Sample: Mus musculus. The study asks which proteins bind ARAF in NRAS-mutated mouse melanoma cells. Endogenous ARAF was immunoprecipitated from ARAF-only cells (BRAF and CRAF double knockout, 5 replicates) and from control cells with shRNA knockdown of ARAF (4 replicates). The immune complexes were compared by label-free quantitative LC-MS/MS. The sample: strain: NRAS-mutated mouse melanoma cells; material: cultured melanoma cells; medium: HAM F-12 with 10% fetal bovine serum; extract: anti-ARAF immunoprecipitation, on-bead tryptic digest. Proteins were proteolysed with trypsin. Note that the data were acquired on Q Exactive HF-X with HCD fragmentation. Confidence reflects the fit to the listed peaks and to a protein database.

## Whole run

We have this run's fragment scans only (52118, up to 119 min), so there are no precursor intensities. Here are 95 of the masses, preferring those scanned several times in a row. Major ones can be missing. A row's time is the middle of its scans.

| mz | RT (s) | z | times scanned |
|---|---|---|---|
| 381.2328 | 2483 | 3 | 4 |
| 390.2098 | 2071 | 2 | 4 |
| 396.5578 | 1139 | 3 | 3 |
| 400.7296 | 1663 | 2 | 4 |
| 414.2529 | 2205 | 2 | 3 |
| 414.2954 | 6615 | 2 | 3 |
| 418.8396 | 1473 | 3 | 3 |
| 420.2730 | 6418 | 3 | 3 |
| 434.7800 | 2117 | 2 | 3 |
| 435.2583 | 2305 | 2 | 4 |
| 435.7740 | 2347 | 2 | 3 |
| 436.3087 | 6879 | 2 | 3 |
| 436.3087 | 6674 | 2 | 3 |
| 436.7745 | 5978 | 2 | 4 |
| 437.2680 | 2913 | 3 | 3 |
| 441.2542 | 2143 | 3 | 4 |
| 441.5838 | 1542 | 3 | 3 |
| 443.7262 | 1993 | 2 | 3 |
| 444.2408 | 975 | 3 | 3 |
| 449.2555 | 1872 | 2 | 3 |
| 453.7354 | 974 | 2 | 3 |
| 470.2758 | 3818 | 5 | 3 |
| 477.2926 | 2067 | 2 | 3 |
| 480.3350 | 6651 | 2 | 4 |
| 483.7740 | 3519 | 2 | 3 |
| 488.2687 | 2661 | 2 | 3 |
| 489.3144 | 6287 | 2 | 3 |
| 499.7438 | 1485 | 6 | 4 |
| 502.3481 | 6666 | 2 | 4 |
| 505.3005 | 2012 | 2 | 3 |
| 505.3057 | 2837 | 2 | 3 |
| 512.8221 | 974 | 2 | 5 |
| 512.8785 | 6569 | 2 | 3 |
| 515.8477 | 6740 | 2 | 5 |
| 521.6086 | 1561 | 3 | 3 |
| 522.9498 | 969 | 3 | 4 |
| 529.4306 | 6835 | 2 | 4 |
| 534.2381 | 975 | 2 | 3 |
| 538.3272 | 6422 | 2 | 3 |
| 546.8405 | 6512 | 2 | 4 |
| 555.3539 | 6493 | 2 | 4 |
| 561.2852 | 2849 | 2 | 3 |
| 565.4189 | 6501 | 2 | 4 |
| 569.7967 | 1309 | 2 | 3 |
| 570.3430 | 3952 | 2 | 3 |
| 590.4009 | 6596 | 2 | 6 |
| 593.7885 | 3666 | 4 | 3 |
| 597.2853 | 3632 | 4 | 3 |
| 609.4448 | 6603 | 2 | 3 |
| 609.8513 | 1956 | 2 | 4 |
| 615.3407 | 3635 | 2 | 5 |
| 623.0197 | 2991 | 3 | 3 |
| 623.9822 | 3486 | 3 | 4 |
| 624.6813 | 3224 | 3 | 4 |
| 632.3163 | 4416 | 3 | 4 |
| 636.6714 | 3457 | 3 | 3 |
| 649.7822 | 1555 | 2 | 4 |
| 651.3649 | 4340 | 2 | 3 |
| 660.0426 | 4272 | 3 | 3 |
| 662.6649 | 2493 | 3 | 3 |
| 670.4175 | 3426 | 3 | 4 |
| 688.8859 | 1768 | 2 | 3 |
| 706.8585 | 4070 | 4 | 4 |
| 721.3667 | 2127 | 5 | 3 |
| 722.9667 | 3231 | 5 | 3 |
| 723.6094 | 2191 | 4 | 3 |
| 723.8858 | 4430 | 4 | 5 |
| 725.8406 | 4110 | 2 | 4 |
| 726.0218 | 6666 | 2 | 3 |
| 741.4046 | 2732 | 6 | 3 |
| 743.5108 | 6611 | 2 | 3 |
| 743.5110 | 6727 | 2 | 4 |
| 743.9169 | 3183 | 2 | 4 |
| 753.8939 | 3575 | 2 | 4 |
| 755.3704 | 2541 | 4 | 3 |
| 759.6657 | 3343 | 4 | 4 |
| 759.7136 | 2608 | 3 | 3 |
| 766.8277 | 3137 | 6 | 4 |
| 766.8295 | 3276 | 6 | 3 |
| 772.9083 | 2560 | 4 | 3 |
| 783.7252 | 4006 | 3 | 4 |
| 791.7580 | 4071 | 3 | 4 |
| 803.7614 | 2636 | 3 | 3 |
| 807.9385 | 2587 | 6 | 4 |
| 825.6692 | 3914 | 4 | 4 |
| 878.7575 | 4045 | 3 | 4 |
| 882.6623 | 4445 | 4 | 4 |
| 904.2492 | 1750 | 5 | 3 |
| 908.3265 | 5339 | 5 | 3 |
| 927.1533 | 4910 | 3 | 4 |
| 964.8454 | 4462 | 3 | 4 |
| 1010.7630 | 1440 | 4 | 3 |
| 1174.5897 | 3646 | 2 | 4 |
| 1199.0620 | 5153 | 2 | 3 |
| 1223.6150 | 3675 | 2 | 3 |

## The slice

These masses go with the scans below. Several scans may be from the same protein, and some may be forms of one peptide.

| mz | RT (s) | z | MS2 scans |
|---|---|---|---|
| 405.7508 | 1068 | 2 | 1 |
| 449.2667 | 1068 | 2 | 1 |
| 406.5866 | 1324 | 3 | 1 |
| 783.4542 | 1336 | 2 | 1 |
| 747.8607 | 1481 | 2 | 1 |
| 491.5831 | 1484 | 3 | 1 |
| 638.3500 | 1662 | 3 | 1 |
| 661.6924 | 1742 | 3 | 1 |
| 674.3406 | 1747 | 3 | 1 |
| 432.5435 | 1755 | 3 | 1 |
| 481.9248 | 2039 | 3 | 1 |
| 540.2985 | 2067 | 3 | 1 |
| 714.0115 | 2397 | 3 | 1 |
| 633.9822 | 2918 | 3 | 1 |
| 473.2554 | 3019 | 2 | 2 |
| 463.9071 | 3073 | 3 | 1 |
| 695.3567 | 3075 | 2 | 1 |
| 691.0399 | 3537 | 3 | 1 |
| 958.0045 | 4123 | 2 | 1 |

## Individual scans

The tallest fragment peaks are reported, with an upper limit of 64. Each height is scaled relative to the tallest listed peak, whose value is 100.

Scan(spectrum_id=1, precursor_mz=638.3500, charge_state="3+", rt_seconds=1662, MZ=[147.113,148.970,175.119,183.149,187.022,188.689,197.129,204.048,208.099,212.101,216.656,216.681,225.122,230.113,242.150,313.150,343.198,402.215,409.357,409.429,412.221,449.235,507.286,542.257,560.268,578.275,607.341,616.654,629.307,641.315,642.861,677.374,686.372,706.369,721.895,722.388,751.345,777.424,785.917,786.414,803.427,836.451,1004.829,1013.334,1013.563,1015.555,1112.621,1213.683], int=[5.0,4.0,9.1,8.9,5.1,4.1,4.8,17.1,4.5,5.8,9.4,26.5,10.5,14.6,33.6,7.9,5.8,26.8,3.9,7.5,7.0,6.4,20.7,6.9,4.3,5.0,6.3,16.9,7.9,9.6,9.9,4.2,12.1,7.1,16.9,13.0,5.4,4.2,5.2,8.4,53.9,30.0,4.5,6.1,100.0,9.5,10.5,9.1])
Marked peaks: y1 175.12, int VP 197.13, int QT-H2O 212.10, y3++ 225.12, int QT 230.11, b2 242.15, b3 343.20, y6++ 402.22, y3 449.24, y8++ 507.29, y4-H2O 560.27, y4 578.28, y10++ 607.34, y11++ 642.86, y12-H2O++ 677.37, y12++ 686.37, y5 706.37, y13++ 721.90, y14-NH3++ 777.42, y14++ 785.92, y6-NH3 786.41, y6 803.43, y15++ 836.45, y8 1013.56, y9 1112.62, y10 1213.68
Peptide matches:
- LQTQASATVPIPKEHHR	99%
Protein: Vigilin (Hdlbp, Q8VDJ3)

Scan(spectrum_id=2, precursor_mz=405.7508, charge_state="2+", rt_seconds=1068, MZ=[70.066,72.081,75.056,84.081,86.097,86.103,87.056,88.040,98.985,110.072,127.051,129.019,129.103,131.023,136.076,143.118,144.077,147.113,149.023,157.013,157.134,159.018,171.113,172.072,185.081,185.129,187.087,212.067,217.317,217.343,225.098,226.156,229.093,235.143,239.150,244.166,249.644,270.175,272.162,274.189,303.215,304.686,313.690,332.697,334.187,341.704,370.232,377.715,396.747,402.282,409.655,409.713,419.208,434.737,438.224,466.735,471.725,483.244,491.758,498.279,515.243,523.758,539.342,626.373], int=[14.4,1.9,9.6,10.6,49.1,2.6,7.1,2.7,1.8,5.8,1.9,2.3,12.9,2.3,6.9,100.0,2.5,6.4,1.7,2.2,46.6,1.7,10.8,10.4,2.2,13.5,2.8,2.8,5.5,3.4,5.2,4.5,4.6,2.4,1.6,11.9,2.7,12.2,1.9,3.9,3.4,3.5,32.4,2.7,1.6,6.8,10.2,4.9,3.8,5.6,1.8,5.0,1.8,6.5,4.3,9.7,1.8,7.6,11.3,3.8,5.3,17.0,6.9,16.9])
Marked peaks: immonium V 72.08, immonium K-NH3 84.08, immonium L/I 86.10, immonium H 110.07, y1-H2O 129.10, y1 147.11, a2 157.13, b2 185.13, int SH 225.10, a3 244.17, y4++ 270.18, b3 272.16, y2 303.22, y5-H2O++ 304.69, y5++ 313.69, b6++ 332.70, y6++ 370.23, parent-H2O++ 396.75, y3 402.28, y4 539.34, y5 626.37
Peptide matches:
- ALSHVRK	99%
Protein: Protein LSM12 (Lsm12, Q9D0R8)

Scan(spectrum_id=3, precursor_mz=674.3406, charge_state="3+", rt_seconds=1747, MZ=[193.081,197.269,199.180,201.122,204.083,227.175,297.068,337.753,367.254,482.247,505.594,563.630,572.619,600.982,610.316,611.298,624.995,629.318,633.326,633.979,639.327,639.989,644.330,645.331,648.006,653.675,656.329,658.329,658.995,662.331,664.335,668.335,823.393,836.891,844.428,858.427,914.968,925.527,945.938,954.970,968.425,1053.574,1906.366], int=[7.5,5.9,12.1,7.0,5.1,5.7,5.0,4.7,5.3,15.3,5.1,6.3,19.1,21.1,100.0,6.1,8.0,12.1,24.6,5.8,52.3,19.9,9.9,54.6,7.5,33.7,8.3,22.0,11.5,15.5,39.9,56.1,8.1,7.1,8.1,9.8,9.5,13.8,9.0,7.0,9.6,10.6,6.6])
Marked peaks: y2 193.08, a2 199.18, b2 227.18, parent-H2O+++ 668.34, b15++ 858.43, b16++ 914.97, b8 925.53, y9 968.43, b9 1053.57
Peptide matches:
- ILQRSQAQQPQKEAALSS with a calcium ion in place of two protons (+37.947 Da) (unlocalised)	40%
Protein: Protein LSM12 (Lsm12, Q9D0R8), if the peptide is right

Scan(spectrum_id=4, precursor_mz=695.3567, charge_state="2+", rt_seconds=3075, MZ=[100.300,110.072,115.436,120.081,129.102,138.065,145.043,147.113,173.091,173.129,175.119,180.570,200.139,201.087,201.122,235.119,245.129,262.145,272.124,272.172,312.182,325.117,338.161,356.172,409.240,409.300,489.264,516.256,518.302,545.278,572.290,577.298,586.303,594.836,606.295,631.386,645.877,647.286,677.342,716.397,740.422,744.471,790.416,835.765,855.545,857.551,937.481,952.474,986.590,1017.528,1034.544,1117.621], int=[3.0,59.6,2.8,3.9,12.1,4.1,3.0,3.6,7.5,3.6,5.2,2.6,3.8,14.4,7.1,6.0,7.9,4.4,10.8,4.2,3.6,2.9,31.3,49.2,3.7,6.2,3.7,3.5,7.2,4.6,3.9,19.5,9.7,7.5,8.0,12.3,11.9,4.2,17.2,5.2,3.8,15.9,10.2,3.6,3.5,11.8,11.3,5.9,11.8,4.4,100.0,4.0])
Marked peaks: immonium H 110.07, immonium F 120.08, y1 175.12, int HP 235.12, int PF 245.13, b3-H2O 338.16, b3 356.17, y10++ 586.30, y5 606.30, y6 677.34, y7 790.42, y8 937.48, y9-NH3 1017.53, y9 1034.54
Peptide matches:
- AFHPFIAGPYNR	99%
Protein: Vigilin (Hdlbp, Q8VDJ3)

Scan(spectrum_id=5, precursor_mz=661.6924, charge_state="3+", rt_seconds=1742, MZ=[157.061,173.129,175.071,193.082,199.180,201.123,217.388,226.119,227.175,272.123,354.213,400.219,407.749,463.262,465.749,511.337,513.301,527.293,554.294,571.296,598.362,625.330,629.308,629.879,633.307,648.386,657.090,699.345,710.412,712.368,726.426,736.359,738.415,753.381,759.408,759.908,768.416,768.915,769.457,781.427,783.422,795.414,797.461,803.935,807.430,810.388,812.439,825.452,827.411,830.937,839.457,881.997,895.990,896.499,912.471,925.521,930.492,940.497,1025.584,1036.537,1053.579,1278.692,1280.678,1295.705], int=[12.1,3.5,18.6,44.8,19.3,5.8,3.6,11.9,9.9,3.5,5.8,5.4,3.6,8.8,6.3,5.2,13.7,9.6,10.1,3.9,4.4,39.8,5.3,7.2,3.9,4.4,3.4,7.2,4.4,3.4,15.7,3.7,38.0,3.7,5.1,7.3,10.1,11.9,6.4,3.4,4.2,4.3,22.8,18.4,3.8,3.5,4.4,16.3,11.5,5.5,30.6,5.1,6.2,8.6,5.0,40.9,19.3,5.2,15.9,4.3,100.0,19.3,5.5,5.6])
Marked peaks: int LS-CO 173.13, y2-H2O 175.07, y2 193.08, a2 199.18, int LS 201.12, int QP 226.12, b2 227.18, int EAA 272.12, int PQK 354.21, int KEAA 400.22, b8++ 463.26, y9++ 465.75, b4 511.34, b9++ 527.29, int PQKEA 554.29, b5 598.36, int PQKEAA 625.33, b6 726.43, b13-H2O++ 759.41, b13-NH3++ 759.91, b13++ 768.42, b13++ 13C 768.92, b14-NH3++ 795.41, b7 797.46, b14++ 803.94, b15-NH3++ 830.94, b15++ 839.46, b16++ 895.99, b16++ 13C 896.50, y9-H2O 912.47, b8 925.52, y9 930.49, a9 1025.58, b9 1053.58, b11 1278.69
Peptide matches:
- ILQRSQAQQPQKEAALSS	99%
Protein: Protein LSM12 (Lsm12, Q9D0R8)

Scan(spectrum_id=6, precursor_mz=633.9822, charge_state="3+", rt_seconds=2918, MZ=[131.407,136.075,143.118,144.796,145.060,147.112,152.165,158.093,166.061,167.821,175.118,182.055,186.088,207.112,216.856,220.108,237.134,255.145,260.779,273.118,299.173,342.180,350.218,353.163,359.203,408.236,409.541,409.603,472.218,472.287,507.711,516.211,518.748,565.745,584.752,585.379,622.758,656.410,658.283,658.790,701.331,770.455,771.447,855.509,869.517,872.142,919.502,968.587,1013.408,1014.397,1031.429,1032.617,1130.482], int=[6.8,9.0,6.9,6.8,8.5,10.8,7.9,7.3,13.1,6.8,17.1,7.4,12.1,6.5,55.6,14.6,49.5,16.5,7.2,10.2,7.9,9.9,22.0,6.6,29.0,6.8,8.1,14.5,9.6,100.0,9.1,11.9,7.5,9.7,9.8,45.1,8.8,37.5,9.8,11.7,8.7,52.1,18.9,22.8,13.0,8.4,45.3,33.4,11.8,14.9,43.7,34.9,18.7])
Marked peaks: b2 145.06, y1-NH3 158.09, y1 175.12, int GQ 186.09, y2-NH3 255.15, b3 273.12, int NAI 299.17, y3-NH3 342.18, y3 359.20, y4 472.29, b10++ 516.21, b11++ 565.75, y5 585.38, b12++ 622.76, y6 656.41, b13++ 658.28, b13++ 13C 658.79, y7 770.46, y8 869.52, b10-H2O 1013.41, b10-NH3 1014.40, b10 1031.43, b11 1130.48
Peptide matches:
- SGQSFHGNSEVNAILSPR	99%
Protein: Pumilio homolog 2 (Pum2, Q80U58)

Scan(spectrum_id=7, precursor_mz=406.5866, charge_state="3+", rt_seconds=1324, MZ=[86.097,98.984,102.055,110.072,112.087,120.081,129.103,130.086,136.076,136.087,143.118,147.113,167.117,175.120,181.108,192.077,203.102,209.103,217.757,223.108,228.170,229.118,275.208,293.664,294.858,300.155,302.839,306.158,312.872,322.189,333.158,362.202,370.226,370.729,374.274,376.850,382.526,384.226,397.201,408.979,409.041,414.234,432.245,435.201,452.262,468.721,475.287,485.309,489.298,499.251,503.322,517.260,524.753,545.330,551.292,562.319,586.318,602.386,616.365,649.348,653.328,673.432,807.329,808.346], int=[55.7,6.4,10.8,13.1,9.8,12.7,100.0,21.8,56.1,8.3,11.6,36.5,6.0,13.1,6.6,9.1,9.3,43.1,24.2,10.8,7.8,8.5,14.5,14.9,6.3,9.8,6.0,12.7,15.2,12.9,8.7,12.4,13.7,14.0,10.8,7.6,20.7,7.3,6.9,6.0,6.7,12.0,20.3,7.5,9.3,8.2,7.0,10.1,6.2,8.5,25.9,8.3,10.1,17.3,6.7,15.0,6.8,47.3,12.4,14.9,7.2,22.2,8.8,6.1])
Marked peaks: immonium L/I 86.10, immonium E 102.06, y1-H2O 129.10, y1-NH3 130.09, y1 147.11, y2 275.21, int AVE 300.16, y3 374.27, b4-H2O 414.23, b4 432.25, y4-H2O 485.31, y4 503.32, b5 545.33, y5 602.39, b6 616.37, y6 673.43
Peptide matches:
- KTTTIAVEVKK	99%
Protein: Vigilin (Hdlbp, Q8VDJ3)

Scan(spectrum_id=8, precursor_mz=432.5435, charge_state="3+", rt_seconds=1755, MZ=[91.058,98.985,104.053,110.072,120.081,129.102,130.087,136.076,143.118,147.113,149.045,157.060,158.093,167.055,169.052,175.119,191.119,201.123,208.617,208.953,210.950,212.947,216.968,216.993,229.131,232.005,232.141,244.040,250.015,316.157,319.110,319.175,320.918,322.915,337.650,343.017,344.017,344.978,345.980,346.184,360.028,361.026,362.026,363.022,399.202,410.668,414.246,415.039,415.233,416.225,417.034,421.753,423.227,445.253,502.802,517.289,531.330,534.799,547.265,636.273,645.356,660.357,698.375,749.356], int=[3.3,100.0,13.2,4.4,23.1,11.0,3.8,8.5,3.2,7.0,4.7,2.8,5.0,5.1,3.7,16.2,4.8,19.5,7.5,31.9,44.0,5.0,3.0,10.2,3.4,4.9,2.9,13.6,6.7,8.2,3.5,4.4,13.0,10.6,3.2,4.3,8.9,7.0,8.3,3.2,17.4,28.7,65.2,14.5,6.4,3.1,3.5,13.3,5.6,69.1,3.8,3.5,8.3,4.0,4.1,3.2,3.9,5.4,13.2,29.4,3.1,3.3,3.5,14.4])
Marked peaks: immonium M 104.05, immonium Y 136.08, y1-NH3 158.09, y1 175.12, y4++ 208.62, y2 232.14, y3 319.18, y4-NH3 399.20, y4 416.23, y5 547.27, b5 636.27, y6 660.36, b6 749.36
Peptide matches:
- YNRSDIMPSGR	99%
Protein: Pumilio homolog 2 (Pum2, Q80U58)

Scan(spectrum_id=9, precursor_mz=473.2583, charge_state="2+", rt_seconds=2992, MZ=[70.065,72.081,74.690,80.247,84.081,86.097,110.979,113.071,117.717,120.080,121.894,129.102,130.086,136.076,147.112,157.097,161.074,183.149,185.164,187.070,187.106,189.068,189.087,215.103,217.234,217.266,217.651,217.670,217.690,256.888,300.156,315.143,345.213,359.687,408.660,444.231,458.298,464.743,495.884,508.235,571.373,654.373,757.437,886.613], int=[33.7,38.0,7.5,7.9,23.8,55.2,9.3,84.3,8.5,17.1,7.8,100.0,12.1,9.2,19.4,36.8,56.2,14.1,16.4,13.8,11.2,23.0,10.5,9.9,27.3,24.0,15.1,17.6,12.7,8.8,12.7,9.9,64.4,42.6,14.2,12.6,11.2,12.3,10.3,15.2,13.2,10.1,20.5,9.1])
Marked peaks: immonium P 70.07, immonium K-NH3 84.08, immonium L/I 86.10, y1-H2O 129.10, y1-NH3 130.09, y1 147.11, a2 161.07, b2 189.07, int GEL 300.16, y3 345.21, y4 458.30, parent-NH3++ 464.74, y5 571.37, y7 757.44
Peptide matches:
- GMGELLPTK	99%
Protein: Pumilio homolog 2 (Pum2, Q80U58)

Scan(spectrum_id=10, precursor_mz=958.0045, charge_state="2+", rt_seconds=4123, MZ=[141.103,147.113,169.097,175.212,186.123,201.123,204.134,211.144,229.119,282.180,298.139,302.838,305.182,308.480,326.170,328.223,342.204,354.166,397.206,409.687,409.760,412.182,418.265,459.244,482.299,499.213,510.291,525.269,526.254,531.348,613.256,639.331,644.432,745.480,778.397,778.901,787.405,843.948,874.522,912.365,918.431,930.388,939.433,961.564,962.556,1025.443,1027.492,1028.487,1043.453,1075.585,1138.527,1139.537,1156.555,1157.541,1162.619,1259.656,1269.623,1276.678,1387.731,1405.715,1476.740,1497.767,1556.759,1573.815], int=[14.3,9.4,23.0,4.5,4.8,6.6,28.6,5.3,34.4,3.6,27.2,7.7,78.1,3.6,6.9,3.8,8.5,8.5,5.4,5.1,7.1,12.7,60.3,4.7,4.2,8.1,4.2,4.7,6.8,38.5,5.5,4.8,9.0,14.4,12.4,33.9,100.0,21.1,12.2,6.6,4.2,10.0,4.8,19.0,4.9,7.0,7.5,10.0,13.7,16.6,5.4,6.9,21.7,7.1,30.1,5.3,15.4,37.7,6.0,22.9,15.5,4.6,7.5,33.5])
Marked peaks: int PA-CO 141.10, y1 147.11, int PA 169.10, y2-H2O 186.12, a2 201.12, y2 204.13, int LP 211.14, b2 229.12, int LPA 282.18, int PAE 298.14, y3 305.18, int DLP 326.17, int TII 328.22, b3 342.20, int DLPA 397.21, int PAEN 412.18, y4 418.27, a5 482.30, int PAENS 499.21, b5 510.29, y5 531.35, int PAENSN 613.26, b6 639.33, y6 644.43, y7 745.48, y15-H2O++ 778.40, y15-NH3++ 778.90, y15++ 787.41, y16++ 843.95, y8 874.52, y9 961.56, y10 1075.59, y11 1162.62, y12-NH3 1259.66, y12 1276.68, y13 1405.72, y14 1476.74, y15-NH3 1556.76, y15 1573.82
Peptide matches:
- IDLPAENSNSETIIITGK	99%
Protein: Vigilin (Hdlbp, Q8VDJ3)

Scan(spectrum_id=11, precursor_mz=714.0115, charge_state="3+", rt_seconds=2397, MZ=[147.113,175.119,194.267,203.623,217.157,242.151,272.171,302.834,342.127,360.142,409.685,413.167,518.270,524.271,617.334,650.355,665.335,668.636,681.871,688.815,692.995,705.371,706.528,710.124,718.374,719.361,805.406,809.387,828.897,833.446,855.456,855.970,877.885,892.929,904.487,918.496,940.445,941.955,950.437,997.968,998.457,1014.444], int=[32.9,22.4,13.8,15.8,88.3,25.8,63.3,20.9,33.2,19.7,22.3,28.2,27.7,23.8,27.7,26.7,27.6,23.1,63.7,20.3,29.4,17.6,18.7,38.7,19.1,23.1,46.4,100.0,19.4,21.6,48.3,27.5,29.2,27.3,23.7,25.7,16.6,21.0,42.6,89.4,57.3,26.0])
Marked peaks: none
Peptide matches: not identified

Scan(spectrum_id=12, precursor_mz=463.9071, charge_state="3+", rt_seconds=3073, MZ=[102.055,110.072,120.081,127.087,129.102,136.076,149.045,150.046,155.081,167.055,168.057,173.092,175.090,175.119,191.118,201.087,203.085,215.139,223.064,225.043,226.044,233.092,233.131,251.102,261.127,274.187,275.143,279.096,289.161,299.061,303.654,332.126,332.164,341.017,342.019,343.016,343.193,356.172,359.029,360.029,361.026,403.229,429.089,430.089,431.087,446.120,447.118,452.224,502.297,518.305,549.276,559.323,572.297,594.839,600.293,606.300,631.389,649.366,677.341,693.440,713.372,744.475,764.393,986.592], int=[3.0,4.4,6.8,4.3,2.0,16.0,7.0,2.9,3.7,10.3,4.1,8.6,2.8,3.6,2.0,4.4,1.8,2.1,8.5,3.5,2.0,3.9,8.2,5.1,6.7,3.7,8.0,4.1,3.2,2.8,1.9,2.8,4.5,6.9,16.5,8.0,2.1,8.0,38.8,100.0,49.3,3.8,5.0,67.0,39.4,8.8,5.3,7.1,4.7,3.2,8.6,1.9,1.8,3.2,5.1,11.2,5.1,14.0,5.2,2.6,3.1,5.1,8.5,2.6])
Same neutral mass as scan 4, at another charge and at about the same time. Recurring here: that scan's b3, y1, y5 and y6.
Marked peaks: immonium H 110.07, immonium F 120.08, immonium Y 136.08, y1 175.12, a2 191.12, y4++ 275.14, y2 289.16, y5++ 303.65, b3 356.17, y3 452.22, y4 549.28, a5 572.30, b5 600.29, y5 606.30, y6 677.34, b6 713.37
Peptide matches:
- AFHPFIAGPYNR	99%
Protein: Vigilin (Hdlbp, Q8VDJ3)

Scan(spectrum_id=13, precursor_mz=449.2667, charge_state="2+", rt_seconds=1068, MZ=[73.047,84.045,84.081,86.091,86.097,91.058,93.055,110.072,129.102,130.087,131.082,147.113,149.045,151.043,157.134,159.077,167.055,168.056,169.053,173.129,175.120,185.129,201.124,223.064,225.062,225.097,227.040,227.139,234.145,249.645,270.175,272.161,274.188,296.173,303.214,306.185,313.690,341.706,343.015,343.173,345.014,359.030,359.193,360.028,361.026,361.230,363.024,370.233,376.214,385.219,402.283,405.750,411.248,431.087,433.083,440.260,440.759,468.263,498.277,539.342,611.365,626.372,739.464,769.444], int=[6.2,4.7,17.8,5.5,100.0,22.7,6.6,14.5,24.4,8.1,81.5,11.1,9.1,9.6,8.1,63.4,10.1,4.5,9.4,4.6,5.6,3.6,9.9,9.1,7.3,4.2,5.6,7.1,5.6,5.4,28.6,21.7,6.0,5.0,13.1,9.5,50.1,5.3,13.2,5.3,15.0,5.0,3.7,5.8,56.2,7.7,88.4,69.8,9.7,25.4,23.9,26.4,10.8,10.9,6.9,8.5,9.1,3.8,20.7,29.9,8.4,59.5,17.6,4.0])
Relative to scan 2, this peptide measures about 87.03 Da heavier. Recurring here: that scan's y1, y2, y3, y4, y4++, y5, y5++ and y6++. Shifted by that mass, divided by the ion's charge: that scan's b2 to 272.16 (b3 here), b3 to 359.19 (b4 here), b6++ to 376.21 (b7++ here).
Marked peaks: immonium K-NH3 84.08, immonium L/I 86.10, immonium H 110.07, y1-H2O 129.10, y1-NH3 130.09, a2 131.08, y1 147.11, int AL-CO 157.13, b2 159.08, int LS-CO 173.13, int AL 185.13, int LS 201.12, int SH 225.10, y4++ 270.18, b3 272.16, y2 303.21, y5++ 313.69, b4 359.19, y6-H2O++ 361.23, y6++ 370.23, b7++ 376.21, y3 402.28, y7++ 405.75, parent-H2O++ 440.26, parent-H2O++ 13C 440.76, y4 539.34, y5 626.37, y6 739.46
Peptide matches:
- SALSHVRK	99%
Protein: Protein LSM12 (Lsm12, Q9D0R8)

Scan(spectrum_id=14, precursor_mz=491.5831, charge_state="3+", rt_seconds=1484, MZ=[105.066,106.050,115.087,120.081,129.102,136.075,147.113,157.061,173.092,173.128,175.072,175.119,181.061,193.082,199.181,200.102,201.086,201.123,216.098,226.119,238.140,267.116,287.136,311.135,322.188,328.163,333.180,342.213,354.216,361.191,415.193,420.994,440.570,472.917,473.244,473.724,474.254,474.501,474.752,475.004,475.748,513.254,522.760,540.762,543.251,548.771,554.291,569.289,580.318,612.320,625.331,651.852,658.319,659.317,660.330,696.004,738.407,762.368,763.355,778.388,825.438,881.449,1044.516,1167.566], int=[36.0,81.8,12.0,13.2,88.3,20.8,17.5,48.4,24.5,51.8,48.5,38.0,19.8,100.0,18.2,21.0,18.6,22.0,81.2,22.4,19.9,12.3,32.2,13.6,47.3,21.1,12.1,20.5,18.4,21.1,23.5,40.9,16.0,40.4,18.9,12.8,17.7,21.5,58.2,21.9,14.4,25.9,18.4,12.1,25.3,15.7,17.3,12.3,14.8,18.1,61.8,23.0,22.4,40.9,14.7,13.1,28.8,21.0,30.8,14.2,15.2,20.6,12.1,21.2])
Against scan 5, this peptide measures about 510.33 Da lighter. The peaks in common include that scan's y2. Shifted by that mass, divided by the ion's charge: that scan's b6 to 216.10 (b2 here), b7 to 287.14 (b3 here), b8 to 415.19 (b4 here), b9 to 543.25 (b5 here), b13++ to 513.25 (b9++ here).
Marked peaks: y1 106.05, y2-H2O 175.07, y2 193.08, b2 216.10, b3 287.14, int QAQ 328.16, int PQK 354.22, b4 415.19, b9++ 513.25, b5 543.25, b10++ 548.77, int PQKEA 554.29, int PQKEAA 625.33, b11 1167.57
Peptide matches:
- SQAQQPQKEAALSS	99%
Protein: Protein LSM12 (Lsm12, Q9D0R8)

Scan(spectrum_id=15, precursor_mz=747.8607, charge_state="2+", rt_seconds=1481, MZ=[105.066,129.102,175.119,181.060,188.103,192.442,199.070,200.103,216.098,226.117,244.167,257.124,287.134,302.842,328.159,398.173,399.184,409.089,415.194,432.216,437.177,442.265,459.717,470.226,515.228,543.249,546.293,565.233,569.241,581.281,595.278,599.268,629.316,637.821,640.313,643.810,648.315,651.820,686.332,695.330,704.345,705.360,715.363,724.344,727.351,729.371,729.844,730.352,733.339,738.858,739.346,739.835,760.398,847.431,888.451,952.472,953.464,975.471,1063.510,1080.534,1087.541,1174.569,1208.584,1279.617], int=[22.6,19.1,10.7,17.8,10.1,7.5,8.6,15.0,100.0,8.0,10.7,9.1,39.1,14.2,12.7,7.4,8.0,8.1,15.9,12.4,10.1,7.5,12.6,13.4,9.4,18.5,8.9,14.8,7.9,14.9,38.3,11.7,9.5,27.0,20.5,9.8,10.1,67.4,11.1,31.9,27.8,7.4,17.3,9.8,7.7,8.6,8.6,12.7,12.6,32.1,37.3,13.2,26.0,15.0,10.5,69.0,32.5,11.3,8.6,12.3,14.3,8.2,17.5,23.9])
Marked peaks: none
Peptide matches: no peptide assigned

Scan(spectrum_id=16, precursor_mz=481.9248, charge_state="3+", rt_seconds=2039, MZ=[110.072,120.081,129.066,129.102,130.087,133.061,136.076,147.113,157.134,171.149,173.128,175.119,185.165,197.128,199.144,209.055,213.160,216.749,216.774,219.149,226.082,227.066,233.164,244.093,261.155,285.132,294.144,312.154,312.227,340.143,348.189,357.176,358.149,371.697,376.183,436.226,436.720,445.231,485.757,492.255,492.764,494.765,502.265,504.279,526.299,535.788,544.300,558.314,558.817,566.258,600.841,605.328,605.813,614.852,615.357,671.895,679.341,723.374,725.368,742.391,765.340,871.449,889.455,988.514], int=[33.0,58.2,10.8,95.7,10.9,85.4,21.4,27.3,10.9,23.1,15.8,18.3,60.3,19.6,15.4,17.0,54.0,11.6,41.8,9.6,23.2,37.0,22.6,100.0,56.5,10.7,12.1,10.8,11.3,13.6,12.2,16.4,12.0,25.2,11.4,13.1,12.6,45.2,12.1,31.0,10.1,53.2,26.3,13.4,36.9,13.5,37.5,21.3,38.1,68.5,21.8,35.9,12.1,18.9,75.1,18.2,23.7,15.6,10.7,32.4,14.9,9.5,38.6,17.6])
Marked peaks: immonium H 110.07, immonium F 120.08, y1-H2O 129.10, y1-NH3 130.09, y1 147.11, int VV-CO 171.15, int LV-CO 185.17, int VV 199.14, int LV 213.16, b2-H2O 226.08, b2-NH3 227.07, b2 244.09, y2 261.16, int LVV 312.23, b3 357.18, y6++ 371.70, y3 376.18, y7-H2O++ 436.23, y7-NH3++ 436.72, y7++ 445.23, y8-H2O++ 485.76, y8++ 494.77, y4 504.28, y9-NH3++ 535.79, y9++ 544.30, y10++ 600.84, y5 605.33, y6 742.39, y7-H2O 871.45, y7 889.46, y8 988.51
Peptide matches:
- DQLVVFHTKDNK	99%
Protein: Unconventional myosin-Id (Myo1d, Q5SYD0)
Likely co-fragmented peptide: DKFTDSAIAM(+15.99)NSK [z=3] - y3 348.19, y5 566.26, y6 679.34, b7 765.34

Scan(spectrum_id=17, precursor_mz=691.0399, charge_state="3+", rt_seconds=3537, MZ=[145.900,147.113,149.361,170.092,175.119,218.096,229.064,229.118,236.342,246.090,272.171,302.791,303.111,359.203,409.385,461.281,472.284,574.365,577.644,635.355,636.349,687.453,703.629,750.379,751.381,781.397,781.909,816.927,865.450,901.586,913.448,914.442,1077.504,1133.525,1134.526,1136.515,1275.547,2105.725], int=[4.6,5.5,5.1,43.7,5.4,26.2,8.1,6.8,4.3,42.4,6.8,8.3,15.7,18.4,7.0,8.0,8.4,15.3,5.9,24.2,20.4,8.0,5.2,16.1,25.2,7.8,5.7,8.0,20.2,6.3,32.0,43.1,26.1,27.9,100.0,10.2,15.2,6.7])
Relative to scan 10, this peptide measures about 156.10 Da heavier. Recurring here: scan 10's b2. Shifted by that mass, divided by the ion's charge: scan 10's y3 to 461.28 (y4 here), y4 to 574.37 (y5 here), y5 to 687.45 (y6 here), y7 to 901.59 (y8 here), y15++ to 865.45 (y16++ here).
Marked peaks: y1 175.12, b2 229.12, y4 461.28, y5 574.37, y6 687.45, y14++ 781.40, y15++ 816.93, y16++ 865.45, y8 901.59
Peptide matches:
- IDLPAENSNSETIIITGKR	90%
Protein: Vigilin (Hdlbp, Q8VDJ3)
Likely co-fragmented peptide: NMGYYDYISPR [z=2] - b2 246.09, y2 272.17, b3 303.11, y3 359.20, y4 472.28, y6 750.38, y9 1133.53

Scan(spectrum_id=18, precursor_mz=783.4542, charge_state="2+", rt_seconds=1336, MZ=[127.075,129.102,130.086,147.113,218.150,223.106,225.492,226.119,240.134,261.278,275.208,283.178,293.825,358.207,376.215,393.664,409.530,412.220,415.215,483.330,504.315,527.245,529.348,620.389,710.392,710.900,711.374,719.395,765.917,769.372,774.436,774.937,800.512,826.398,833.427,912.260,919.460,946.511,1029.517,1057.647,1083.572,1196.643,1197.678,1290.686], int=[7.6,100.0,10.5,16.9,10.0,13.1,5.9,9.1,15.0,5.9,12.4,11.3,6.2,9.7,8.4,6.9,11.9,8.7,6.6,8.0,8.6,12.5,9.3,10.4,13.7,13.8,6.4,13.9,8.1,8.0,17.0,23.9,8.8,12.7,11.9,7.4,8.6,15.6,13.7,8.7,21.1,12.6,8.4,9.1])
Marked peaks: y1-H2O 129.10, y1-NH3 130.09, y1 147.11, b2-NH3 240.13, y3-H2O 358.21, y3 376.22, b4 483.33, y4 504.32, b5 620.39, b12++ 710.39, y12-NH3++ 710.90, y12++ 719.40, parent-H2O++ 774.44, parent-NH3++ 774.94, y7 833.43, y8 946.51, y9 1083.57, y10 1196.64
Peptide matches:
- KQLLHLAEEKQTK	99%
Protein: Vigilin (Hdlbp, Q8VDJ3)

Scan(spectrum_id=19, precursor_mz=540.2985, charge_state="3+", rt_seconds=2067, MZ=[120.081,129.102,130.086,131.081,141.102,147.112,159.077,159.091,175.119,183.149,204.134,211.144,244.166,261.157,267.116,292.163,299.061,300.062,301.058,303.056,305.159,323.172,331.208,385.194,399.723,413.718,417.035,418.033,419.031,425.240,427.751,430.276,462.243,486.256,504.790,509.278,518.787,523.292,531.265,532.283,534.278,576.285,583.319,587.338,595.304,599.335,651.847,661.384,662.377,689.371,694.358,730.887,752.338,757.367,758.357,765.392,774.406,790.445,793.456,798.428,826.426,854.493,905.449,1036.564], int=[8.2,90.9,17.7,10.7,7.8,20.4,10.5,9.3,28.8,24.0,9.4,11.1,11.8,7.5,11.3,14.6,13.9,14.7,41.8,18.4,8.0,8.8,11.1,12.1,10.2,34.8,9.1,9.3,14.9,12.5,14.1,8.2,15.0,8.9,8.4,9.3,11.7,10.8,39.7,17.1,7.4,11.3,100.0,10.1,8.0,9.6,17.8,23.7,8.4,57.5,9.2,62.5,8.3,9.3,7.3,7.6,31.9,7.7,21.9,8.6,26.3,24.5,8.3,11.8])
Marked peaks: immonium F 120.08, y1-H2O 129.10, y1-NH3 130.09, y3++ 131.08, y1 147.11, y2 204.13, y3 261.16, y6++ 292.16, int PPQ 323.17, b8++ 413.72, b9++ 462.24, b10++ 518.79, b6 576.29, y6 583.32, b7 689.37, y8 793.46, a8 798.43, b8 826.43, b10 1036.56
Peptide matches:
- SRGFAGLHPIPPQGGK	99%
Protein: Constitutive coactivator of PPAR-gamma-like protein 2 (Fam120c, Q8C3F2)

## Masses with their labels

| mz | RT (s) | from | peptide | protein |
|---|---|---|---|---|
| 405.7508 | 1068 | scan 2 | ALSHVRK | Lsm12 |
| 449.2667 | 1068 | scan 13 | SALSHVRK | Lsm12 |
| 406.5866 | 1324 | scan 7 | KTTTIAVEVKK | Hdlbp |
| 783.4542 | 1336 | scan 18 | KQLLHLAEEKQTK | Hdlbp |
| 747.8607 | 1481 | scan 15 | unassigned | - |
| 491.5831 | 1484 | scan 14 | SQAQQPQKEAALSS | Lsm12 |
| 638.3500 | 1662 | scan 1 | LQTQASATVPIPKEHHR | Hdlbp |
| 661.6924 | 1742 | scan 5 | ILQRSQAQQPQKEAALSS | Lsm12 |
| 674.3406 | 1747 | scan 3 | ILQRSQAQQPQKEAALSS and a calcium ion in place of two protons (+37.947 Da), position not fixed by the fragments (only a guess) | Lsm12, if the peptide is right |
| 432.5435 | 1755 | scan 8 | YNRSDIMPSGR | Pum2 |
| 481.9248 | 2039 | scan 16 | DQLVVFHTKDNK | Myo1d |
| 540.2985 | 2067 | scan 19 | SRGFAGLHPIPPQGGK | Fam120c |
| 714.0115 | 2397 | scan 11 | unassigned | - |
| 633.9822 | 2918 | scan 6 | SGQSFHGNSEVNAILSPR | Pum2 |
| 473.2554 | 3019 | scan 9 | GMGELLPTK | Pum2 |
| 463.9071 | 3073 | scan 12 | AFHPFIAGPYNR | Hdlbp |
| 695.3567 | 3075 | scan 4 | AFHPFIAGPYNR | Hdlbp |
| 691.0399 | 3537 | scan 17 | IDLPAENSNSETIIITGKR | Hdlbp |
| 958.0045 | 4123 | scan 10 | IDLPAENSNSETIIITGK | Hdlbp |

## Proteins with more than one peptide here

- Scans 1, 4, 7, 10, 12, 17 and 18: 6 peptides of Vigilin (Hdlbp, Q8VDJ3). These scans cover residues 147-163, 232-243, 294-304, 615-633 and 714-726 of its 1268 residues.
- Scans 2, 5, 13 and 14: 4 peptides of Protein LSM12 (Lsm12, Q9D0R8). These scans cover residues 157-164 and 178-195 of its 195 residues. Scan 3 may belong here too.
- Scans 6, 8 and 9: 3 peptides of Pumilio homolog 2 (Pum2, Q80U58). These scans cover residues 14-22, 67-84 and 697-707 of its 1066 residues.